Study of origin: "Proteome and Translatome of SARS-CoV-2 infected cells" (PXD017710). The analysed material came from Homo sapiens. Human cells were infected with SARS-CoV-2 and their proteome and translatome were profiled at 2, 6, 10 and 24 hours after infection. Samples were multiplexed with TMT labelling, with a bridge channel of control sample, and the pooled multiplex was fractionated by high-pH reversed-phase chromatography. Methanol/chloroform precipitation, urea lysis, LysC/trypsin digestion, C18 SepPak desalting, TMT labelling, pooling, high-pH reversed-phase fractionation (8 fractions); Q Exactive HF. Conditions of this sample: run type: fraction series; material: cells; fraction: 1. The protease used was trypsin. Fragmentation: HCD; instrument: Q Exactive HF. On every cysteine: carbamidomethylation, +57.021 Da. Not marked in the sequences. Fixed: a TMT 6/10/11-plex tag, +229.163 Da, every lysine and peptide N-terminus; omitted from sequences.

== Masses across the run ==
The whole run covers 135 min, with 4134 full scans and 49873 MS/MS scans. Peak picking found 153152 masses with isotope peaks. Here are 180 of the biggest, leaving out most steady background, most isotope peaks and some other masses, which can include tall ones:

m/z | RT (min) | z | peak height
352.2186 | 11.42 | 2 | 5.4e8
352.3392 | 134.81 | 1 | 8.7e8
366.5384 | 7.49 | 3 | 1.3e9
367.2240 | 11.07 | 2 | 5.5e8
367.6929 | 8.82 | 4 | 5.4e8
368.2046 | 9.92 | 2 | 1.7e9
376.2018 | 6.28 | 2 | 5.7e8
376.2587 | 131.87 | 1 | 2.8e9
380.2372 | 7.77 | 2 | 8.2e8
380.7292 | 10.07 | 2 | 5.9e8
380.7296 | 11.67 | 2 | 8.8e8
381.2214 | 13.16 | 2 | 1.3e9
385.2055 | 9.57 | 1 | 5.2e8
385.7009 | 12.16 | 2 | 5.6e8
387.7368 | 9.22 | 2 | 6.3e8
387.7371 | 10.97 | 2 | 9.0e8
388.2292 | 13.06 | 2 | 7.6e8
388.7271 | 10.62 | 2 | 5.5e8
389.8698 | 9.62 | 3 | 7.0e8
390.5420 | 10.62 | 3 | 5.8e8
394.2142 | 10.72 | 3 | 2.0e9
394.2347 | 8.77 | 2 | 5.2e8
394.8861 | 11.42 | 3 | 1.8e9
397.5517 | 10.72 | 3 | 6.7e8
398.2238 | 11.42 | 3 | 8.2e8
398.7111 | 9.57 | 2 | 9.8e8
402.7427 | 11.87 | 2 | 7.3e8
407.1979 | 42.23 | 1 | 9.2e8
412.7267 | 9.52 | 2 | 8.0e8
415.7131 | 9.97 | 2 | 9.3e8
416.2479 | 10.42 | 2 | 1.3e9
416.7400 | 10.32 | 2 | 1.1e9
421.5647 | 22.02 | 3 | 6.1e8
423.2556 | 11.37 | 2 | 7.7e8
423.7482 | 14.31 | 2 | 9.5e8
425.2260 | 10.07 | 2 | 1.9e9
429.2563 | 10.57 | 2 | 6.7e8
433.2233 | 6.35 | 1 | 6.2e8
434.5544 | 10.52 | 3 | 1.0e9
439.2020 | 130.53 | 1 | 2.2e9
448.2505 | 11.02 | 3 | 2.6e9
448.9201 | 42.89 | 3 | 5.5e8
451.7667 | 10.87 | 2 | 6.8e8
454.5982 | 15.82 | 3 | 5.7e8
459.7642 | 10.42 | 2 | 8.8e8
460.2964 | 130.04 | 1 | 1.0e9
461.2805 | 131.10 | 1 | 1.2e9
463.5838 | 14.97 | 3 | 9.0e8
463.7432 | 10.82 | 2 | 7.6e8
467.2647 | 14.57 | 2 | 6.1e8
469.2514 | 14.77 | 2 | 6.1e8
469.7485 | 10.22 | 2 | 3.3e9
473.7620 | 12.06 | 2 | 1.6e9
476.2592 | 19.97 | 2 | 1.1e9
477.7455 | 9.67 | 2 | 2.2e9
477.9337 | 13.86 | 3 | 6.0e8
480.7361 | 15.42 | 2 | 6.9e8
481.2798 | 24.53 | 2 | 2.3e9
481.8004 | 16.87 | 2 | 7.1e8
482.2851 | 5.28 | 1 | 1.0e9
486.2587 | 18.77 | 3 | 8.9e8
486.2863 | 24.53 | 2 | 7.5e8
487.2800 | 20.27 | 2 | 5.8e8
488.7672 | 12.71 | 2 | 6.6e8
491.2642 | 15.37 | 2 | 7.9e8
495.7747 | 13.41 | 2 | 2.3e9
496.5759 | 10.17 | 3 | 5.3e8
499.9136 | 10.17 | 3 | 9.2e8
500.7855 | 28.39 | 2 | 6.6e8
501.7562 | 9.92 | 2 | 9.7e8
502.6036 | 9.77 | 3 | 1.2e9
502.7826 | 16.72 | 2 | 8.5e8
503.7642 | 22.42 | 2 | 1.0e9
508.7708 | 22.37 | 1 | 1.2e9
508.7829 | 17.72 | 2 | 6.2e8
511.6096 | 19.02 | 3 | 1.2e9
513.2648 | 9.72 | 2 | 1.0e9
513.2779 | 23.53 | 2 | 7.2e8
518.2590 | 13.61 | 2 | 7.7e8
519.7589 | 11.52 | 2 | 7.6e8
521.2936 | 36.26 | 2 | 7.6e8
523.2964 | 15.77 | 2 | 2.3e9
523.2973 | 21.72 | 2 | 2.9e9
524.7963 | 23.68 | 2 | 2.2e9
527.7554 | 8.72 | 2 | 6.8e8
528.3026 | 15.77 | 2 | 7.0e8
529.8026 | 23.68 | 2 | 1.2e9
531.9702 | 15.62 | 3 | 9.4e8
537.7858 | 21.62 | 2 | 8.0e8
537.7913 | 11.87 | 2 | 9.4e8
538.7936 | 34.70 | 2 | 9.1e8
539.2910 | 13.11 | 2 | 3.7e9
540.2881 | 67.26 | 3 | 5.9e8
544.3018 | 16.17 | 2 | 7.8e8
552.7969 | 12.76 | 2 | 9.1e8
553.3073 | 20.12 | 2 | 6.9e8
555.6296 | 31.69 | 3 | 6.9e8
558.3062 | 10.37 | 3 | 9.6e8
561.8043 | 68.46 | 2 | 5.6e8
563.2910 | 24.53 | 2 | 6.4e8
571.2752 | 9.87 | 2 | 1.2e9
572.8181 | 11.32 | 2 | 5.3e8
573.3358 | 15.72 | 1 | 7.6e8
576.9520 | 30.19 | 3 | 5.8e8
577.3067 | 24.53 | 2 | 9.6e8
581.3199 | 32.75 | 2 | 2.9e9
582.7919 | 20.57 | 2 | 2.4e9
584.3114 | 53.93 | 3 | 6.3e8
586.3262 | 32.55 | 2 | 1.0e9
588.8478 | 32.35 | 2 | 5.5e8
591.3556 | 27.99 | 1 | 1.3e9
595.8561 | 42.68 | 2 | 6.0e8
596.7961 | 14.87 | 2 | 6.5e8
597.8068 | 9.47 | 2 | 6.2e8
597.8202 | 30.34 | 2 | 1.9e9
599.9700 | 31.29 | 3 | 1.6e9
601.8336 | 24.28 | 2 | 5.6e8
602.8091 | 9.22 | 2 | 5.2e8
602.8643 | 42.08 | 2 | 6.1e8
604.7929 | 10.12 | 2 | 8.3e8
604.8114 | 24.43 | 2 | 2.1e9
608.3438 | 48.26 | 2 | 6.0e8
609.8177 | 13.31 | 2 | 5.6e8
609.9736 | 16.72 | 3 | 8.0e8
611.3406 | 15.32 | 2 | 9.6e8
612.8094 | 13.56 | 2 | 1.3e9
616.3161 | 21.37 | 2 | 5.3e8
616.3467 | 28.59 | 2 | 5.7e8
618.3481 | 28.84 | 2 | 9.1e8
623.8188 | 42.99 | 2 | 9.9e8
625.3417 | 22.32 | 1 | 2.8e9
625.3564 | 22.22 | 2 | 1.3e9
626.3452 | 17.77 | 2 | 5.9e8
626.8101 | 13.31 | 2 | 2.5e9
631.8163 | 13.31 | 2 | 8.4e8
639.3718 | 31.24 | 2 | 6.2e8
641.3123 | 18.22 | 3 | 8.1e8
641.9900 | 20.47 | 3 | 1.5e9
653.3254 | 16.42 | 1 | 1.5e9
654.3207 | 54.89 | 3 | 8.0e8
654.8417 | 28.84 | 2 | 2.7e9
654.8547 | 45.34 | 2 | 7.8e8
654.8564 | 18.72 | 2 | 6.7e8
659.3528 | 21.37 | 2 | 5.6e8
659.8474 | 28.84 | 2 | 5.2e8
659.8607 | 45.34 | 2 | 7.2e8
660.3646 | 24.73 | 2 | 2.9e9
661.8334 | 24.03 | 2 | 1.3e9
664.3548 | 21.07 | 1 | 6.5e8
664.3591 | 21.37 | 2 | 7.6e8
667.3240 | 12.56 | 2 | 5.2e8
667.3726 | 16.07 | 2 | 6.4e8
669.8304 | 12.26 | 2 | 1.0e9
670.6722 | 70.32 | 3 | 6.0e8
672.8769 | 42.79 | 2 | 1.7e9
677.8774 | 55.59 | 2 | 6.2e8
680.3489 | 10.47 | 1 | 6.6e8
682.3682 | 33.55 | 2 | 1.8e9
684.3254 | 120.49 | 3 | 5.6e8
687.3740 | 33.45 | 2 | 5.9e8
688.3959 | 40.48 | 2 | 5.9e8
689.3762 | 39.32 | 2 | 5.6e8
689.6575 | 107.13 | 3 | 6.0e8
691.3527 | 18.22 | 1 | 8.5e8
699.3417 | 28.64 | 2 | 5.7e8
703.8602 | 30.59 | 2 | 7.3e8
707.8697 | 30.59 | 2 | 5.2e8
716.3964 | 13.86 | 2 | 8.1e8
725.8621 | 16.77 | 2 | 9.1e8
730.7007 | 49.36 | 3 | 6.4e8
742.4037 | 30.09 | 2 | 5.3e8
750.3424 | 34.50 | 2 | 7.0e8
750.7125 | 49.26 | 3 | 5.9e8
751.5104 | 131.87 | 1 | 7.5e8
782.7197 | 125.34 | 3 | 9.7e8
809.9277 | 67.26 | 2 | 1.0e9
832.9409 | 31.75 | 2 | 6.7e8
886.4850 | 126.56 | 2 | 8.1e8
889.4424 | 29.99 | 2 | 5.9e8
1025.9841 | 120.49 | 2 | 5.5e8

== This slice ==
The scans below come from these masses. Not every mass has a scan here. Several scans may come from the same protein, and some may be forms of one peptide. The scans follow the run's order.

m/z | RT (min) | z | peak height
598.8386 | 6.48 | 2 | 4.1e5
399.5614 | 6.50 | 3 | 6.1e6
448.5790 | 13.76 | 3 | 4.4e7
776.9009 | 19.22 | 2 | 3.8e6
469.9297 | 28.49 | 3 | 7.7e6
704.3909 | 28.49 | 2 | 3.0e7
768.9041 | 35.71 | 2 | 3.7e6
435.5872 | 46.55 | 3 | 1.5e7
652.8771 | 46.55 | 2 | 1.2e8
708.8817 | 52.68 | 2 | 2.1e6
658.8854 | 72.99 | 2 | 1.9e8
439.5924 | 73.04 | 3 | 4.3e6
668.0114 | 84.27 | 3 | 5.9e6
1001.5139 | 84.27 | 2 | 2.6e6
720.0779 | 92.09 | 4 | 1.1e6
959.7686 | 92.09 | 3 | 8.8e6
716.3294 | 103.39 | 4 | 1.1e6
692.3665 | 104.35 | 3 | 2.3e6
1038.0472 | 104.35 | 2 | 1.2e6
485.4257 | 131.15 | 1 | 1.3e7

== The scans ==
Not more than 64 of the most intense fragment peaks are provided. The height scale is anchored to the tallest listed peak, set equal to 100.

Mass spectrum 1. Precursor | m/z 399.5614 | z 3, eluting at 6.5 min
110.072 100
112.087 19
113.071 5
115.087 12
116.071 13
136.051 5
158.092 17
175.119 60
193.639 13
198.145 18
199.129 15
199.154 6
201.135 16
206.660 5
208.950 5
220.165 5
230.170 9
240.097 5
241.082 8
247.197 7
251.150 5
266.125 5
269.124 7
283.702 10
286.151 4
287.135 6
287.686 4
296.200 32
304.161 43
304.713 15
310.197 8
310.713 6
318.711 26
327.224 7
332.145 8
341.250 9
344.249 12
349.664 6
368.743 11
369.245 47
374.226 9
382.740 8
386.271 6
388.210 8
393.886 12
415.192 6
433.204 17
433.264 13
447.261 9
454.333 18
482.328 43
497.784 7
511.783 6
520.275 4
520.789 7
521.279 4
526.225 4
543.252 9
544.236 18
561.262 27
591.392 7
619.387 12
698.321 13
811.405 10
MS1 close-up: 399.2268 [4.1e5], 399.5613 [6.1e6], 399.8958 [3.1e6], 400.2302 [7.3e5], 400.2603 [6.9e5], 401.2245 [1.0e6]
Interpretation: RLHQEER - 99%
Annotated peaks: y1 = 175.119, y2 = 304.161, y3 = 433.204, y4 = 561.262, y5 = 698.321, y5^2+ = 349.664, y6 = 811.405, b1 = 386.271, b1^2+ = 193.639, b3^2+ = 318.711, b4^2+ = 382.740, b5^2+ = 447.261, b6^2+ = 511.783, y1-NH3 = 158.092, y2-H2O = 286.151, y2-NH3 = 287.135, y3-H2O = 415.192, y4-H2O = 543.252, y4-NH3 = 544.236, b2-NH3 = 482.328, b3-NH3 = 619.387, b3-NH3^2+ = 310.197, b4-NH3^2+ = 374.226, parent-NH3^3+ = 393.886, int LH = 251.150, int HQ = 266.125, imm(H) = 110.072, imm(R-NH3) = 112.087, whole tag = 230.170

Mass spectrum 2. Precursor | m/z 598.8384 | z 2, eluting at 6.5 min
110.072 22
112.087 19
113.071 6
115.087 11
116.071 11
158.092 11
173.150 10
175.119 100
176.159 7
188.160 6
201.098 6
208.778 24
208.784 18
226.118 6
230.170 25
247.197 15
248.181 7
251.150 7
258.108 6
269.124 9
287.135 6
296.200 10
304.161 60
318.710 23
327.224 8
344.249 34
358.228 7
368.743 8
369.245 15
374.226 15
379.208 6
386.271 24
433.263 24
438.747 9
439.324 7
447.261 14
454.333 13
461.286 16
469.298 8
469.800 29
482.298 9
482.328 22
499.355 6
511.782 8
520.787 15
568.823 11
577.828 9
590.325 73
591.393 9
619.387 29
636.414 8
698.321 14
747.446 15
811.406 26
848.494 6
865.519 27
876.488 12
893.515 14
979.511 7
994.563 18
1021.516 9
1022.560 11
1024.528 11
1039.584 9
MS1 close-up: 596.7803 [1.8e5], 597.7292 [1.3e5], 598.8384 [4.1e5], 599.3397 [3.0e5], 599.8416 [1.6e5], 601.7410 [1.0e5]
The same neutral mass as scan 1, at another charge and at about the same time. The peaks in common include scan 1's b1, b5^2+, b6^2+, y1, y2, y5 and y6.
Interpretation: RLHQEER - 99%
Annotated peaks: y1 = 175.119, y2 = 304.161, y5 = 698.321, y6 = 811.406, b1 = 386.271, b2 = 499.355, b3 = 636.414, b5 = 893.515, b5^2+ = 447.261, b6 = 1022.560, b6^2+ = 511.782, y1-NH3 = 158.092, y2-NH3 = 287.135, b2-NH3 = 482.328, b3-NH3 = 619.387, b4-NH3 = 747.446, b4-NH3^2+ = 374.226, b5-NH3 = 876.488, b5-NH3^2+ = 438.747, a5 = 865.519, a6 = 994.563, parent-NH3^2+ = 590.325, int LH = 251.150, int QE = 258.108, int LHQ = 379.208, imm(H) = 110.072, imm(R-NH3) = 112.087, whole tag = 230.170

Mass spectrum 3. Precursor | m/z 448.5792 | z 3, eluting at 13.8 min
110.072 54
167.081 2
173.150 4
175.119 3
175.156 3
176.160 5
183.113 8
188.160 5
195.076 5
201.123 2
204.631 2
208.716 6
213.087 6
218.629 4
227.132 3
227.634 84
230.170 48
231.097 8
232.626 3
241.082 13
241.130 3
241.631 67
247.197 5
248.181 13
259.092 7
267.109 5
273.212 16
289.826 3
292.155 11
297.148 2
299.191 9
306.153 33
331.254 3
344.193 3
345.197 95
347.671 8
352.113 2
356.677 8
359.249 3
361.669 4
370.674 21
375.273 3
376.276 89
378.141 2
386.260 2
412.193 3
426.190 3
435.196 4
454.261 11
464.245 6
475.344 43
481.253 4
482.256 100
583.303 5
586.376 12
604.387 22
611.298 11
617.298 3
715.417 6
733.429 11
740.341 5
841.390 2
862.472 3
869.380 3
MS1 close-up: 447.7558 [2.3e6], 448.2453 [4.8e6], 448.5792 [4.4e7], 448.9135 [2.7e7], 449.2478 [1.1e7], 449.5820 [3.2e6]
Interpretation: M[+15.9949]SFEDIK - 85%
Annotated peaks: y1 = 376.276, y3 = 604.387, y4 = 733.429, b2 = 464.245, b3 = 611.298, b4 = 740.341, y1-NH3 = 359.249, y3-H2O = 586.376, y4-H2O = 715.417, y5-H2O = 862.472, a3 = 583.303, whole tag = 230.170

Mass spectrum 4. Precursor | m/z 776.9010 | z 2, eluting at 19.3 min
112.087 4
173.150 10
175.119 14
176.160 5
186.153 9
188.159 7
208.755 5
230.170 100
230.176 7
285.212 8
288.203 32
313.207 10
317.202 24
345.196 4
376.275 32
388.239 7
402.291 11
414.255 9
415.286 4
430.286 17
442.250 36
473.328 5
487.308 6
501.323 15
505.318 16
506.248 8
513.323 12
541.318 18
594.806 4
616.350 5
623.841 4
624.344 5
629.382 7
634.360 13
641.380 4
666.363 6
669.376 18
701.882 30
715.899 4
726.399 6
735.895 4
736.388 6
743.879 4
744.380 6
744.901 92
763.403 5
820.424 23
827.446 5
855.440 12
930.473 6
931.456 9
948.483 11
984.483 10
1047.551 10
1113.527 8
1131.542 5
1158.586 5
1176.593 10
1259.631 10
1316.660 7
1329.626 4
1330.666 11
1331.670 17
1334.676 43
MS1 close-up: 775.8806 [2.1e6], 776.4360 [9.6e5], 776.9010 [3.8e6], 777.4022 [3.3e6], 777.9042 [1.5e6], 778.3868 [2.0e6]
Interpretation: M[+15.9949]EVQGEEEK - 99%
Annotated peaks: y1 = 376.275, y2 = 505.318, y3 = 634.360, y4 = 763.403, y5 = 820.424, y6 = 948.483, y7 = 1047.551, y8 = 1176.593, b2 = 506.248, y2-H2O = 487.308, y3-H2O = 616.350, y6-H2O = 930.473, y6-NH3 = 931.456, y8-H2O = 1158.586, b2-CH4SO = 442.250, b3-CH4SO = 541.318, b4-CH4SO = 669.376, b5-CH4SO = 726.399, b6-CH4SO = 855.440, b7-CH4SO = 984.483, b8-CH4SO = 1113.527, parent-CH4SO^2+ = 744.901, whole tag = 230.170

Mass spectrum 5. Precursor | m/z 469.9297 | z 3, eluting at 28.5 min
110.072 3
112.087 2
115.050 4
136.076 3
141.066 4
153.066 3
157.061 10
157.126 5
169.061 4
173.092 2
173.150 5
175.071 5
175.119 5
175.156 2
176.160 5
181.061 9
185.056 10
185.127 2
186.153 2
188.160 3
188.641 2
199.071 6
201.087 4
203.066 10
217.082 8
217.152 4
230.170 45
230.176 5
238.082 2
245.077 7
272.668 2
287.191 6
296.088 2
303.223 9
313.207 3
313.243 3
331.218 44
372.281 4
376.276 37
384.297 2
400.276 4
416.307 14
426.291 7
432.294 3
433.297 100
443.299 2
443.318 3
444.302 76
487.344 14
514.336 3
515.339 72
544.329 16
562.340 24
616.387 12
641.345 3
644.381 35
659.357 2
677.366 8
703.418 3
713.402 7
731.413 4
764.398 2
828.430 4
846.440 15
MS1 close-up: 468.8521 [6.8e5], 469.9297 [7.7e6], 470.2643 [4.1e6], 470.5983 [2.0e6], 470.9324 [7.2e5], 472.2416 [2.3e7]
Interpretation: TLAESDEGK - 99%
Annotated peaks: y1 = 376.276, y1^2+ = 188.641, y2 = 433.297, y2^2+ = 217.152, y3 = 562.340, y4 = 677.366, y5 = 764.398, b1 = 331.218, b2 = 444.302, b3 = 515.339, b4 = 644.381, b5 = 731.413, b6 = 846.440, y3-H2O = 544.329, y3-H2O^2+ = 272.668, y4-H2O = 659.357, b2-H2O = 426.291, b5-H2O = 713.402, b6-H2O = 828.430, a1 = 303.223, a2 = 416.307, a3 = 487.344, a4 = 616.387, a5 = 703.418, int AE-CO = 173.092, int SD-CO = 175.071, int SD-H2O = 185.056, int LA = 185.127, int ES-H2O = 199.071, int AE = 201.087, int SD = 203.066, int ES = 217.082, int DE = 245.077, whole tag = 230.170

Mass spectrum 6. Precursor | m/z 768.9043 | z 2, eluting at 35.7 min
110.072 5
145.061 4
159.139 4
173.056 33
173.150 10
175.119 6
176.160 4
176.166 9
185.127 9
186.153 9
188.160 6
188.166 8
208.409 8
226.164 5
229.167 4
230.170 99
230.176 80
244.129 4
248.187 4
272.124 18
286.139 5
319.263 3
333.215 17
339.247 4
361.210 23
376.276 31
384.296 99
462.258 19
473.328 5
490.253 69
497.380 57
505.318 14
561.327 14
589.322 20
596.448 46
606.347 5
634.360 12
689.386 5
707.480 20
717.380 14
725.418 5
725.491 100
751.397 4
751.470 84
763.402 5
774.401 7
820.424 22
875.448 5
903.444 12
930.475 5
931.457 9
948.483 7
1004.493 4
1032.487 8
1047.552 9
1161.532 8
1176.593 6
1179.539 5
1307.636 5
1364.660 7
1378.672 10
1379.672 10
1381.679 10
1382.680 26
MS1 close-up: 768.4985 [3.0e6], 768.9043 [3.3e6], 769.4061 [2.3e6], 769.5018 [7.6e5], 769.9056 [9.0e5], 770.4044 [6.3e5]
Against scan 4, this peptide measures about 15.99 Da lighter. Shared peaks include scan 4's y1, y2, y3, y4, y5, y6, y7 and y8. Shifted by that mass: that scan's b2 to 490.253.
Interpretation: MEVQGEEEK - 99%
Annotated peaks: y1 = 376.276, y2 = 505.318, y3 = 634.360, y4 = 763.402, y5 = 820.424, y6 = 948.483, y7 = 1047.552, y8 = 1176.593, b1 = 361.210, b2 = 490.253, b3 = 589.322, b4 = 717.380, b5 = 774.401, b6 = 903.444, b7 = 1032.487, b8 = 1161.532, y6-H2O = 930.475, y6-NH3 = 931.457, a1 = 333.215, a2 = 462.258, a3 = 561.327, a4 = 689.386, a6 = 875.448, a7 = 1004.493, whole tag = 230.170

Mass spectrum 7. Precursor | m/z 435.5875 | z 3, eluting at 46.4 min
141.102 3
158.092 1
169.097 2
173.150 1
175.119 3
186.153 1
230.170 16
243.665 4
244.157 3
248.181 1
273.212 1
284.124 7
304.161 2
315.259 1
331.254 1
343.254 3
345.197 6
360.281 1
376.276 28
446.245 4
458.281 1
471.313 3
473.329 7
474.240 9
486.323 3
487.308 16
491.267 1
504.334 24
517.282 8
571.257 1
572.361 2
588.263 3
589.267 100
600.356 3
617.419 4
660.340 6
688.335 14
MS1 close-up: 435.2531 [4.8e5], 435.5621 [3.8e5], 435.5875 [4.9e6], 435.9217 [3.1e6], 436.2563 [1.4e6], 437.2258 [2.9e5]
Interpretation: DEDVLQK - 99%
Annotated peaks: y1 = 376.276, y2 = 504.334, y3 = 617.419, b1 = 345.197, b2 = 474.240, b3 = 589.267, b4 = 688.335, y2-H2O = 486.323, y2-NH3 = 487.308, y2-NH3^2+ = 244.157, b3-H2O = 571.257, a2 = 446.245, a4 = 660.340, whole tag = 230.170

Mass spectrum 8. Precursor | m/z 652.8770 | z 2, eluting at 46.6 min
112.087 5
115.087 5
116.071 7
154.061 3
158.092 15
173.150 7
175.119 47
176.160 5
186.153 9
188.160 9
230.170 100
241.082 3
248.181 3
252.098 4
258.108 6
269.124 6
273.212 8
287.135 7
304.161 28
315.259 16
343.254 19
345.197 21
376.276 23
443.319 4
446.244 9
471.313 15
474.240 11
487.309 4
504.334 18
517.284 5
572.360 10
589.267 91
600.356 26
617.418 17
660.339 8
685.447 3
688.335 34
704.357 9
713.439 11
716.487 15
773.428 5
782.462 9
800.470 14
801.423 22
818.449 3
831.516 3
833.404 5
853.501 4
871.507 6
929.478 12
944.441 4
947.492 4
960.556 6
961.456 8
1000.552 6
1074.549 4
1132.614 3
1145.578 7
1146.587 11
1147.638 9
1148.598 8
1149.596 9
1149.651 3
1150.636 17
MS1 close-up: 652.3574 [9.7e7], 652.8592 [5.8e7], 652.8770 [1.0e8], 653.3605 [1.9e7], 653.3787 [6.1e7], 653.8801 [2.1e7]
The same neutral mass as scan 7, in a different charge state and at about the same time. The peaks in common include that scan's b1, b2, b3, b4, y1, y2 and y3.
Interpretation: DEDVLQK - 99%
Annotated peaks: y1 = 376.276, y2 = 504.334, y3 = 617.418, y4 = 716.487, y5 = 831.516, y6 = 960.556, b1 = 345.197, b2 = 474.240, b3 = 589.267, b4 = 688.335, b5 = 801.423, b6 = 929.478, y2-NH3 = 487.309, a2 = 446.244, a4 = 660.339, a5 = 773.428, whole tag = 230.170

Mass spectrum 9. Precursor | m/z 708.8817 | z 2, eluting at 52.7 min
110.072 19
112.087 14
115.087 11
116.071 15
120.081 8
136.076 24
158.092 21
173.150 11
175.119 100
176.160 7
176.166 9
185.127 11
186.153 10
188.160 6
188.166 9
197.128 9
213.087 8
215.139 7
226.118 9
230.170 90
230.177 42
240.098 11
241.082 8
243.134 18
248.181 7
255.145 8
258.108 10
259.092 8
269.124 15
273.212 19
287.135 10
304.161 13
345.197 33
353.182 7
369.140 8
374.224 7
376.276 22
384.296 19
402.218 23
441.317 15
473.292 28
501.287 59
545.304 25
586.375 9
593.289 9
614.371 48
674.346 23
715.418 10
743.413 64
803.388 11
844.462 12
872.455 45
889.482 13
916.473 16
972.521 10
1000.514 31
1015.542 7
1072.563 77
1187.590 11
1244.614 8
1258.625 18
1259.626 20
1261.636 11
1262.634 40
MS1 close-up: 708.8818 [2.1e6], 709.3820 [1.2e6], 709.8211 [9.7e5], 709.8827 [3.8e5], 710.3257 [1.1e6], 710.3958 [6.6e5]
Interpretation: DGVLEEQIER - 99%
Annotated peaks: y1 = 175.119, y2 = 304.161, y4 = 545.304, y5 = 674.346, y6 = 803.388, y7 = 916.473, y8 = 1015.542, y9 = 1072.563, b1 = 345.197, b2 = 402.218, b3 = 501.287, b4 = 614.371, b5 = 743.413, b6 = 872.455, b7 = 1000.514, y1-NH3 = 158.092, y2-NH3 = 287.135, a2 = 374.224, a3 = 473.292, a4 = 586.375, a5 = 715.418, a6 = 844.462, a7 = 972.521, int LE-CO = 215.139, int EQ-H2O = 240.098, int EE-H2O = 241.082, int LE = 243.134, int EQ = 258.108, int EE = 259.092, imm(R-NH3) = 112.087, whole tag = 230.170

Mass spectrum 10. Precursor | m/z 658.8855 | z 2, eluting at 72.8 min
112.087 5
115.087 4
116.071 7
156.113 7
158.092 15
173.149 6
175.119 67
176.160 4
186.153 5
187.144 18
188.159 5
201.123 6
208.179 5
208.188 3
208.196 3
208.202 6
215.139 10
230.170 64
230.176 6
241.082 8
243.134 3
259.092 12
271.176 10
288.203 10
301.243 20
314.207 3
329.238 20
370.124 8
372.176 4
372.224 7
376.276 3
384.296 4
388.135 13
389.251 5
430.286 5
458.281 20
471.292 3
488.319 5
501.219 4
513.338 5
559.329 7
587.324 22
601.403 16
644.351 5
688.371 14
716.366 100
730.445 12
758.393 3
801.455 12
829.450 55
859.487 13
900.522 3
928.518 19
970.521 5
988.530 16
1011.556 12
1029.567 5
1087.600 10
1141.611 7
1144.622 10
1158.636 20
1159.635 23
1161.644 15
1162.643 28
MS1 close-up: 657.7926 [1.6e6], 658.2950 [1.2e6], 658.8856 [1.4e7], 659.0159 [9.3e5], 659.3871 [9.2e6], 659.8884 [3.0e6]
Interpretation: VEEEIVTLR - 99%
Annotated peaks: y1 = 175.119, y2 = 288.203, y3 = 389.251, y4 = 488.319, y5 = 601.403, y6 = 730.445, y7 = 859.487, y8 = 988.530, b1 = 329.238, b2 = 458.281, b3 = 587.324, b4 = 716.366, b5 = 829.450, b6 = 928.518, b7 = 1029.567, y1-NH3 = 158.092, y2-NH3 = 271.176, y3-NH3 = 372.224, y4-NH3 = 471.292, y8-H2O = 970.521, b7-H2O = 1011.556, a1 = 301.243, a2 = 430.286, a3 = 559.329, a4 = 688.371, a5 = 801.455, a6 = 900.522, int TL-CO = 187.144, int VT = 201.123, int TL = 215.139, int EE-H2O = 241.082, int EI = 243.134, int EE = 259.092, int IVT = 314.207, int EEE-H2O = 370.124, int EEI = 372.176, int EEE = 388.135, int EEEI = 501.219, imm(R-NH3) = 112.087, whole tag = 230.170

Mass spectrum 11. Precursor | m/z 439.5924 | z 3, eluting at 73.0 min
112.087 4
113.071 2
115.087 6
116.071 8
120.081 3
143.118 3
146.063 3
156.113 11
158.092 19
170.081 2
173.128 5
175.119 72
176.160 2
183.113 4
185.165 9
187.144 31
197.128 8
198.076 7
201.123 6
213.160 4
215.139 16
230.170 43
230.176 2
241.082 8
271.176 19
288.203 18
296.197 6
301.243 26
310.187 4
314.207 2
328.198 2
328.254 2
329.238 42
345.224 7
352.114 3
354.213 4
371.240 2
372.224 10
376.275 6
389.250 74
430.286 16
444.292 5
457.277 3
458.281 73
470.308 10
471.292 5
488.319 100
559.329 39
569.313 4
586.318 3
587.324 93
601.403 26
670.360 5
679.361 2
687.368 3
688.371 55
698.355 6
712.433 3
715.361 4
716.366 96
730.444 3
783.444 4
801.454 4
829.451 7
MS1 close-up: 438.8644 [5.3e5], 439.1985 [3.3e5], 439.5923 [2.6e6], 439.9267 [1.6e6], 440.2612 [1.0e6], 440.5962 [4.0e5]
The same neutral mass as scan 10, at another charge and at about the same time. Shared peaks include that scan's b4, b5, y1, y2, y3, y4, y5 and y6.
Interpretation: VEEEIVTLR - 99%
Annotated peaks: y1 = 175.119, y2 = 288.203, y3 = 389.250, y4 = 488.319, y5 = 601.403, y6 = 730.444, b1 = 329.238, b2 = 458.281, b3 = 587.324, b4 = 716.366, b5 = 829.451, y1-NH3 = 158.092, y2-NH3 = 271.176, y3-H2O = 371.240, y3-NH3 = 372.224, y4-H2O = 470.308, y4-NH3 = 471.292, y6-H2O = 712.433, b3-H2O = 569.313, b4-H2O = 698.355, a1 = 301.243, a2 = 430.286, a3 = 559.329, a4 = 688.371, a5 = 801.454, int VT-CO = 173.128, int VT-H2O = 183.113, int IV-CO = 185.165, int TL-CO = 187.144, int TL-H2O = 197.128, int VT = 201.123, int IV = 213.160, int TL = 215.139, int IVT-H2O = 296.197, int IVT = 314.207, imm(R-NH3) = 112.087, whole tag = 230.170

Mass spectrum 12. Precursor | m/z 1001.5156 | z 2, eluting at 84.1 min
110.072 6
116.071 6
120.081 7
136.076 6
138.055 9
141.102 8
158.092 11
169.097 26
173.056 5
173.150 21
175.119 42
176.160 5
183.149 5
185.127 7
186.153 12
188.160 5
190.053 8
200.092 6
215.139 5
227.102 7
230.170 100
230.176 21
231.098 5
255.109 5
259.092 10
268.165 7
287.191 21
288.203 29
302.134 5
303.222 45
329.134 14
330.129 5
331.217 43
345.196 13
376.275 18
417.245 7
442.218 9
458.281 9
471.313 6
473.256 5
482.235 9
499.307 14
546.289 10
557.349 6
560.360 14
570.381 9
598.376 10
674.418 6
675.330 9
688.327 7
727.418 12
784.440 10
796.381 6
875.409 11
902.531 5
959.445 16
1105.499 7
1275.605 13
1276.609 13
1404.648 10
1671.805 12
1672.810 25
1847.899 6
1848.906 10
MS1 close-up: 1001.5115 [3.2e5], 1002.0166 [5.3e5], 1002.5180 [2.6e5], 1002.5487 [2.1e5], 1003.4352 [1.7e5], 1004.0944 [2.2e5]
Interpretation: TPAVEGLTEAEEEELR - 99%
Annotated peaks: y1 = 175.119, y2 = 288.203, y3 = 417.245, y4 = 546.289, y5 = 675.330, y7 = 875.409, y9 = 1105.499, y11 = 1275.605, y12 = 1404.648, y15 = 1671.805, b1 = 331.217, b3 = 499.307, b4 = 598.376, b5 = 727.418, b6 = 784.440, y1-NH3 = 158.092, a1 = 303.222, a3 = 471.313, a4 = 570.381, int PAV = 268.165, int TEA = 302.134, int EAE = 330.129, whole tag = 230.170, y11 13C = 1276.609

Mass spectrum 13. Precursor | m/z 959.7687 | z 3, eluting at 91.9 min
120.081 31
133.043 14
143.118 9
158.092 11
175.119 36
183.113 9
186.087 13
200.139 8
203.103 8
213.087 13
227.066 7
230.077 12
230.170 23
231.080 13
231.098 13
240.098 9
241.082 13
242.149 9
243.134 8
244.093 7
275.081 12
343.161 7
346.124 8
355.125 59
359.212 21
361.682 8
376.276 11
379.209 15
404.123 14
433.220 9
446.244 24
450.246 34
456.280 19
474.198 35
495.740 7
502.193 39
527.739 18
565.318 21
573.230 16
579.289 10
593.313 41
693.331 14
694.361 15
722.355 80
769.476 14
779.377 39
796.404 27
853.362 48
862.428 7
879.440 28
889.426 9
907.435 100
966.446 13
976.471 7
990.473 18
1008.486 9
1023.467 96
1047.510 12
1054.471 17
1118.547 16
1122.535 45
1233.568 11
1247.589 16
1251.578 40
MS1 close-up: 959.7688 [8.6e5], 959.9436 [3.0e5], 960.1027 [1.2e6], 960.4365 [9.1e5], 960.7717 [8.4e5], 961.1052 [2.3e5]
Interpretation: ESFEGQM[+15.9949]TEDNIEVGICNEAGFR - 99%
Annotated peaks: y1 = 175.119, y3 = 379.209, y4 = 450.246, y5 = 579.289, y6 = 693.331, y7 = 853.362, y8 = 966.446, y9 = 1023.467, y10 = 1122.535, y11 = 1251.578, b1 = 359.212, b2 = 446.244, b3 = 593.313, b4 = 722.355, b5 = 779.377, b6 = 907.435, b7 = 1054.471, y1-NH3 = 158.092, y4-NH3 = 433.220, y11-H2O = 1233.568, b6-H2O = 889.426, b7-CH4SO = 990.473, a3 = 565.318, a4 = 694.361, a6 = 879.440, int GQ = 186.087, int TE-CO = 203.103, int TE-H2O = 213.087, int DN = 230.077, int TE = 231.098, int IE = 243.134, int NE = 244.093, int CN = 275.081, int DNI = 343.161, int TED = 346.124, int CNE = 404.123, imm(F) = 120.081, imm(C(cam)) = 133.043, whole tag = 230.170

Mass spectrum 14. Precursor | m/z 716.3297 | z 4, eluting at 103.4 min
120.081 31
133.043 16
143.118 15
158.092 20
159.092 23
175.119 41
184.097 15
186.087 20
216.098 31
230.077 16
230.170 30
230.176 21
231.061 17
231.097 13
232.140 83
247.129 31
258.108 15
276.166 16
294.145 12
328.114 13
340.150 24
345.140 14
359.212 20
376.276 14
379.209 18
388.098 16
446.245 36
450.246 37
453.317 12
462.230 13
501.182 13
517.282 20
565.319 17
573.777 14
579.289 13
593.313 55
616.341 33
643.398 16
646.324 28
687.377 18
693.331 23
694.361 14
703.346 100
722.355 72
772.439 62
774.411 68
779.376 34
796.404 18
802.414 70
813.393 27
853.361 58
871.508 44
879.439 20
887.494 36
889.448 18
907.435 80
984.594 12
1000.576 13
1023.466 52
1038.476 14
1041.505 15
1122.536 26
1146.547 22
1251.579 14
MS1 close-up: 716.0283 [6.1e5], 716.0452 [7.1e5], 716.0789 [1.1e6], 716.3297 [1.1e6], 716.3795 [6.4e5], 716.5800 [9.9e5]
Interpretation: ESFEGQMTEDNIEVGICNEAGFR as its M+1 isotope - 98%
Annotated peaks: y1 = 175.119, y3 = 379.209, y4 = 450.246, y5 = 579.289, y6 = 693.331, y7 = 853.361, y9 = 1023.466, y10 = 1122.536, y11 = 1251.579, b1 = 359.212, b2 = 446.245, b3 = 593.313, b4 = 722.355, b5 = 779.376, b6 = 907.435, b7 = 1038.476, y1-NH3 = 158.092, a3 = 565.319, a4 = 694.361, a6 = 879.439, int EAG = 258.108, imm(F) = 120.081, imm(C(cam)) = 133.043, whole tag = 230.170

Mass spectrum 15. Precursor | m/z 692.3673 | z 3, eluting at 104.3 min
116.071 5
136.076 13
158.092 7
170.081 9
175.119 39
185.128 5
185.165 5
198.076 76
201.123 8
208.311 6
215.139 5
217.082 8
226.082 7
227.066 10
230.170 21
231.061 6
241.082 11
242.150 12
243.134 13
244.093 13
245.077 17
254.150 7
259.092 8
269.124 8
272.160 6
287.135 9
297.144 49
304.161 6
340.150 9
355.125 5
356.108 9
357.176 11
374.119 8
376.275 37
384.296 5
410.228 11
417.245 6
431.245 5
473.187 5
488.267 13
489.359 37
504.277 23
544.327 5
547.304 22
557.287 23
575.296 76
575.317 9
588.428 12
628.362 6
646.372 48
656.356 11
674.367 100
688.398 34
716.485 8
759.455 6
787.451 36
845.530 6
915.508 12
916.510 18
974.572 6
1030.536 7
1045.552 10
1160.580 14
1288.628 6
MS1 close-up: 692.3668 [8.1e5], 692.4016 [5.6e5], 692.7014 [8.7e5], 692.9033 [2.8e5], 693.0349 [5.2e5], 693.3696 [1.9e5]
Interpretation: GGSGSVLQDEEVLASLER - 99%
Annotated peaks: y1 = 175.119, y2 = 304.161, y3 = 417.245, y4 = 504.277, y5 = 575.317, y6 = 688.398, y8 = 916.510, y9 = 1045.552, y10 = 1160.580, b3 = 431.245, b4 = 488.267, b5 = 575.296, b6 = 674.367, b7 = 787.451, b8 = 915.508, b9 = 1030.536, b11 = 1288.628, y1-NH3 = 158.092, y2-NH3 = 287.135, b5-H2O = 557.287, b6-H2O = 656.356, a5 = 547.304, a6 = 646.372, a7 = 759.455, int LA = 185.128, int SL = 201.123, int LE-CO = 215.139, int DE-CO = 217.082, int DE-H2O = 227.066, int EE-H2O = 241.082, int LQ = 242.150, int LE = 243.134, int QD = 244.093, int DE = 245.077, int LAS-H2O = 254.150, int EE = 259.092, int LAS = 272.160, int DEE-H2O = 356.108, int LQD = 357.176, int DEE = 374.119, int DEEV = 473.187, whole tag = 230.170

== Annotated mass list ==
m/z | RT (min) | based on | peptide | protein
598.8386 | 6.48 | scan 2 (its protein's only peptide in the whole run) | RLHQEER | SEPTIN10 (rests on one peptide)
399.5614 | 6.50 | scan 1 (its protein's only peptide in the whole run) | RLHQEER | SEPTIN10 (rests on one peptide)
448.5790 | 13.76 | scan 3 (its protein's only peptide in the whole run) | M[+15.9949]SFEDIK | CYP11A1 (rests on one peptide)
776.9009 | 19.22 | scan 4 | M[+15.9949]EVQGEEEK | PEX14
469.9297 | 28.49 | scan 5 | TLAESDEGK | NCBP1
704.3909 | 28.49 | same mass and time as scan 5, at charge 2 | TLAESDEGK | NCBP1
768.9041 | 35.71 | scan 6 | MEVQGEEEK | PEX14
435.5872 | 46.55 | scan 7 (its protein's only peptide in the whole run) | DEDVLQK | TECR (rests on one peptide)
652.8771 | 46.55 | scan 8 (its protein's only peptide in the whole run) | DEDVLQK | TECR (rests on one peptide)
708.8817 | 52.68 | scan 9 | DGVLEEQIER | NCBP1
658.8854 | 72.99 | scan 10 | VEEEIVTLR | TPD52L2
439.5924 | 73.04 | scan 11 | VEEEIVTLR | TPD52L2
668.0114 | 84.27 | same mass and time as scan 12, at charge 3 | TPAVEGLTEAEEEELR | TPD52L2
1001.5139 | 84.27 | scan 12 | TPAVEGLTEAEEEELR | TPD52L2
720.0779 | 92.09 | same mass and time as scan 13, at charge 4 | ESFEGQM[+15.9949]TEDNIEVGICNEAGFR | PSMA2
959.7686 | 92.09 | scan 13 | ESFEGQM[+15.9949]TEDNIEVGICNEAGFR | PSMA2
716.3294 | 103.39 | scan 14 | ESFEGQMTEDNIEVGICNEAGFR as its M+1 isotope | PSMA2
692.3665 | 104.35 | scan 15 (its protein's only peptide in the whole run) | GGSGSVLQDEEVLASLER | UBAP1 (rests on one peptide)
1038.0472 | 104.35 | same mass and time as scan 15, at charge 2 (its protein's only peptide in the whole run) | GGSGSVLQDEEVLASLER | UBAP1 (rests on one peptide)
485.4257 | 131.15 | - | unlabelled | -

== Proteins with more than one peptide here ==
- Scans 5 and 9: 2 peptides of Nuclear cap-binding protein subunit 1 (NCBP1, Q09161). These scans cover residues 575-583 and 685-694 of its 790 residues.
- Scans 10, 11 and 12: 2 peptides of Tumor protein D54 (TPD52L2, O43399). These scans cover residues 35-50 and 56-64 of its 206 residues.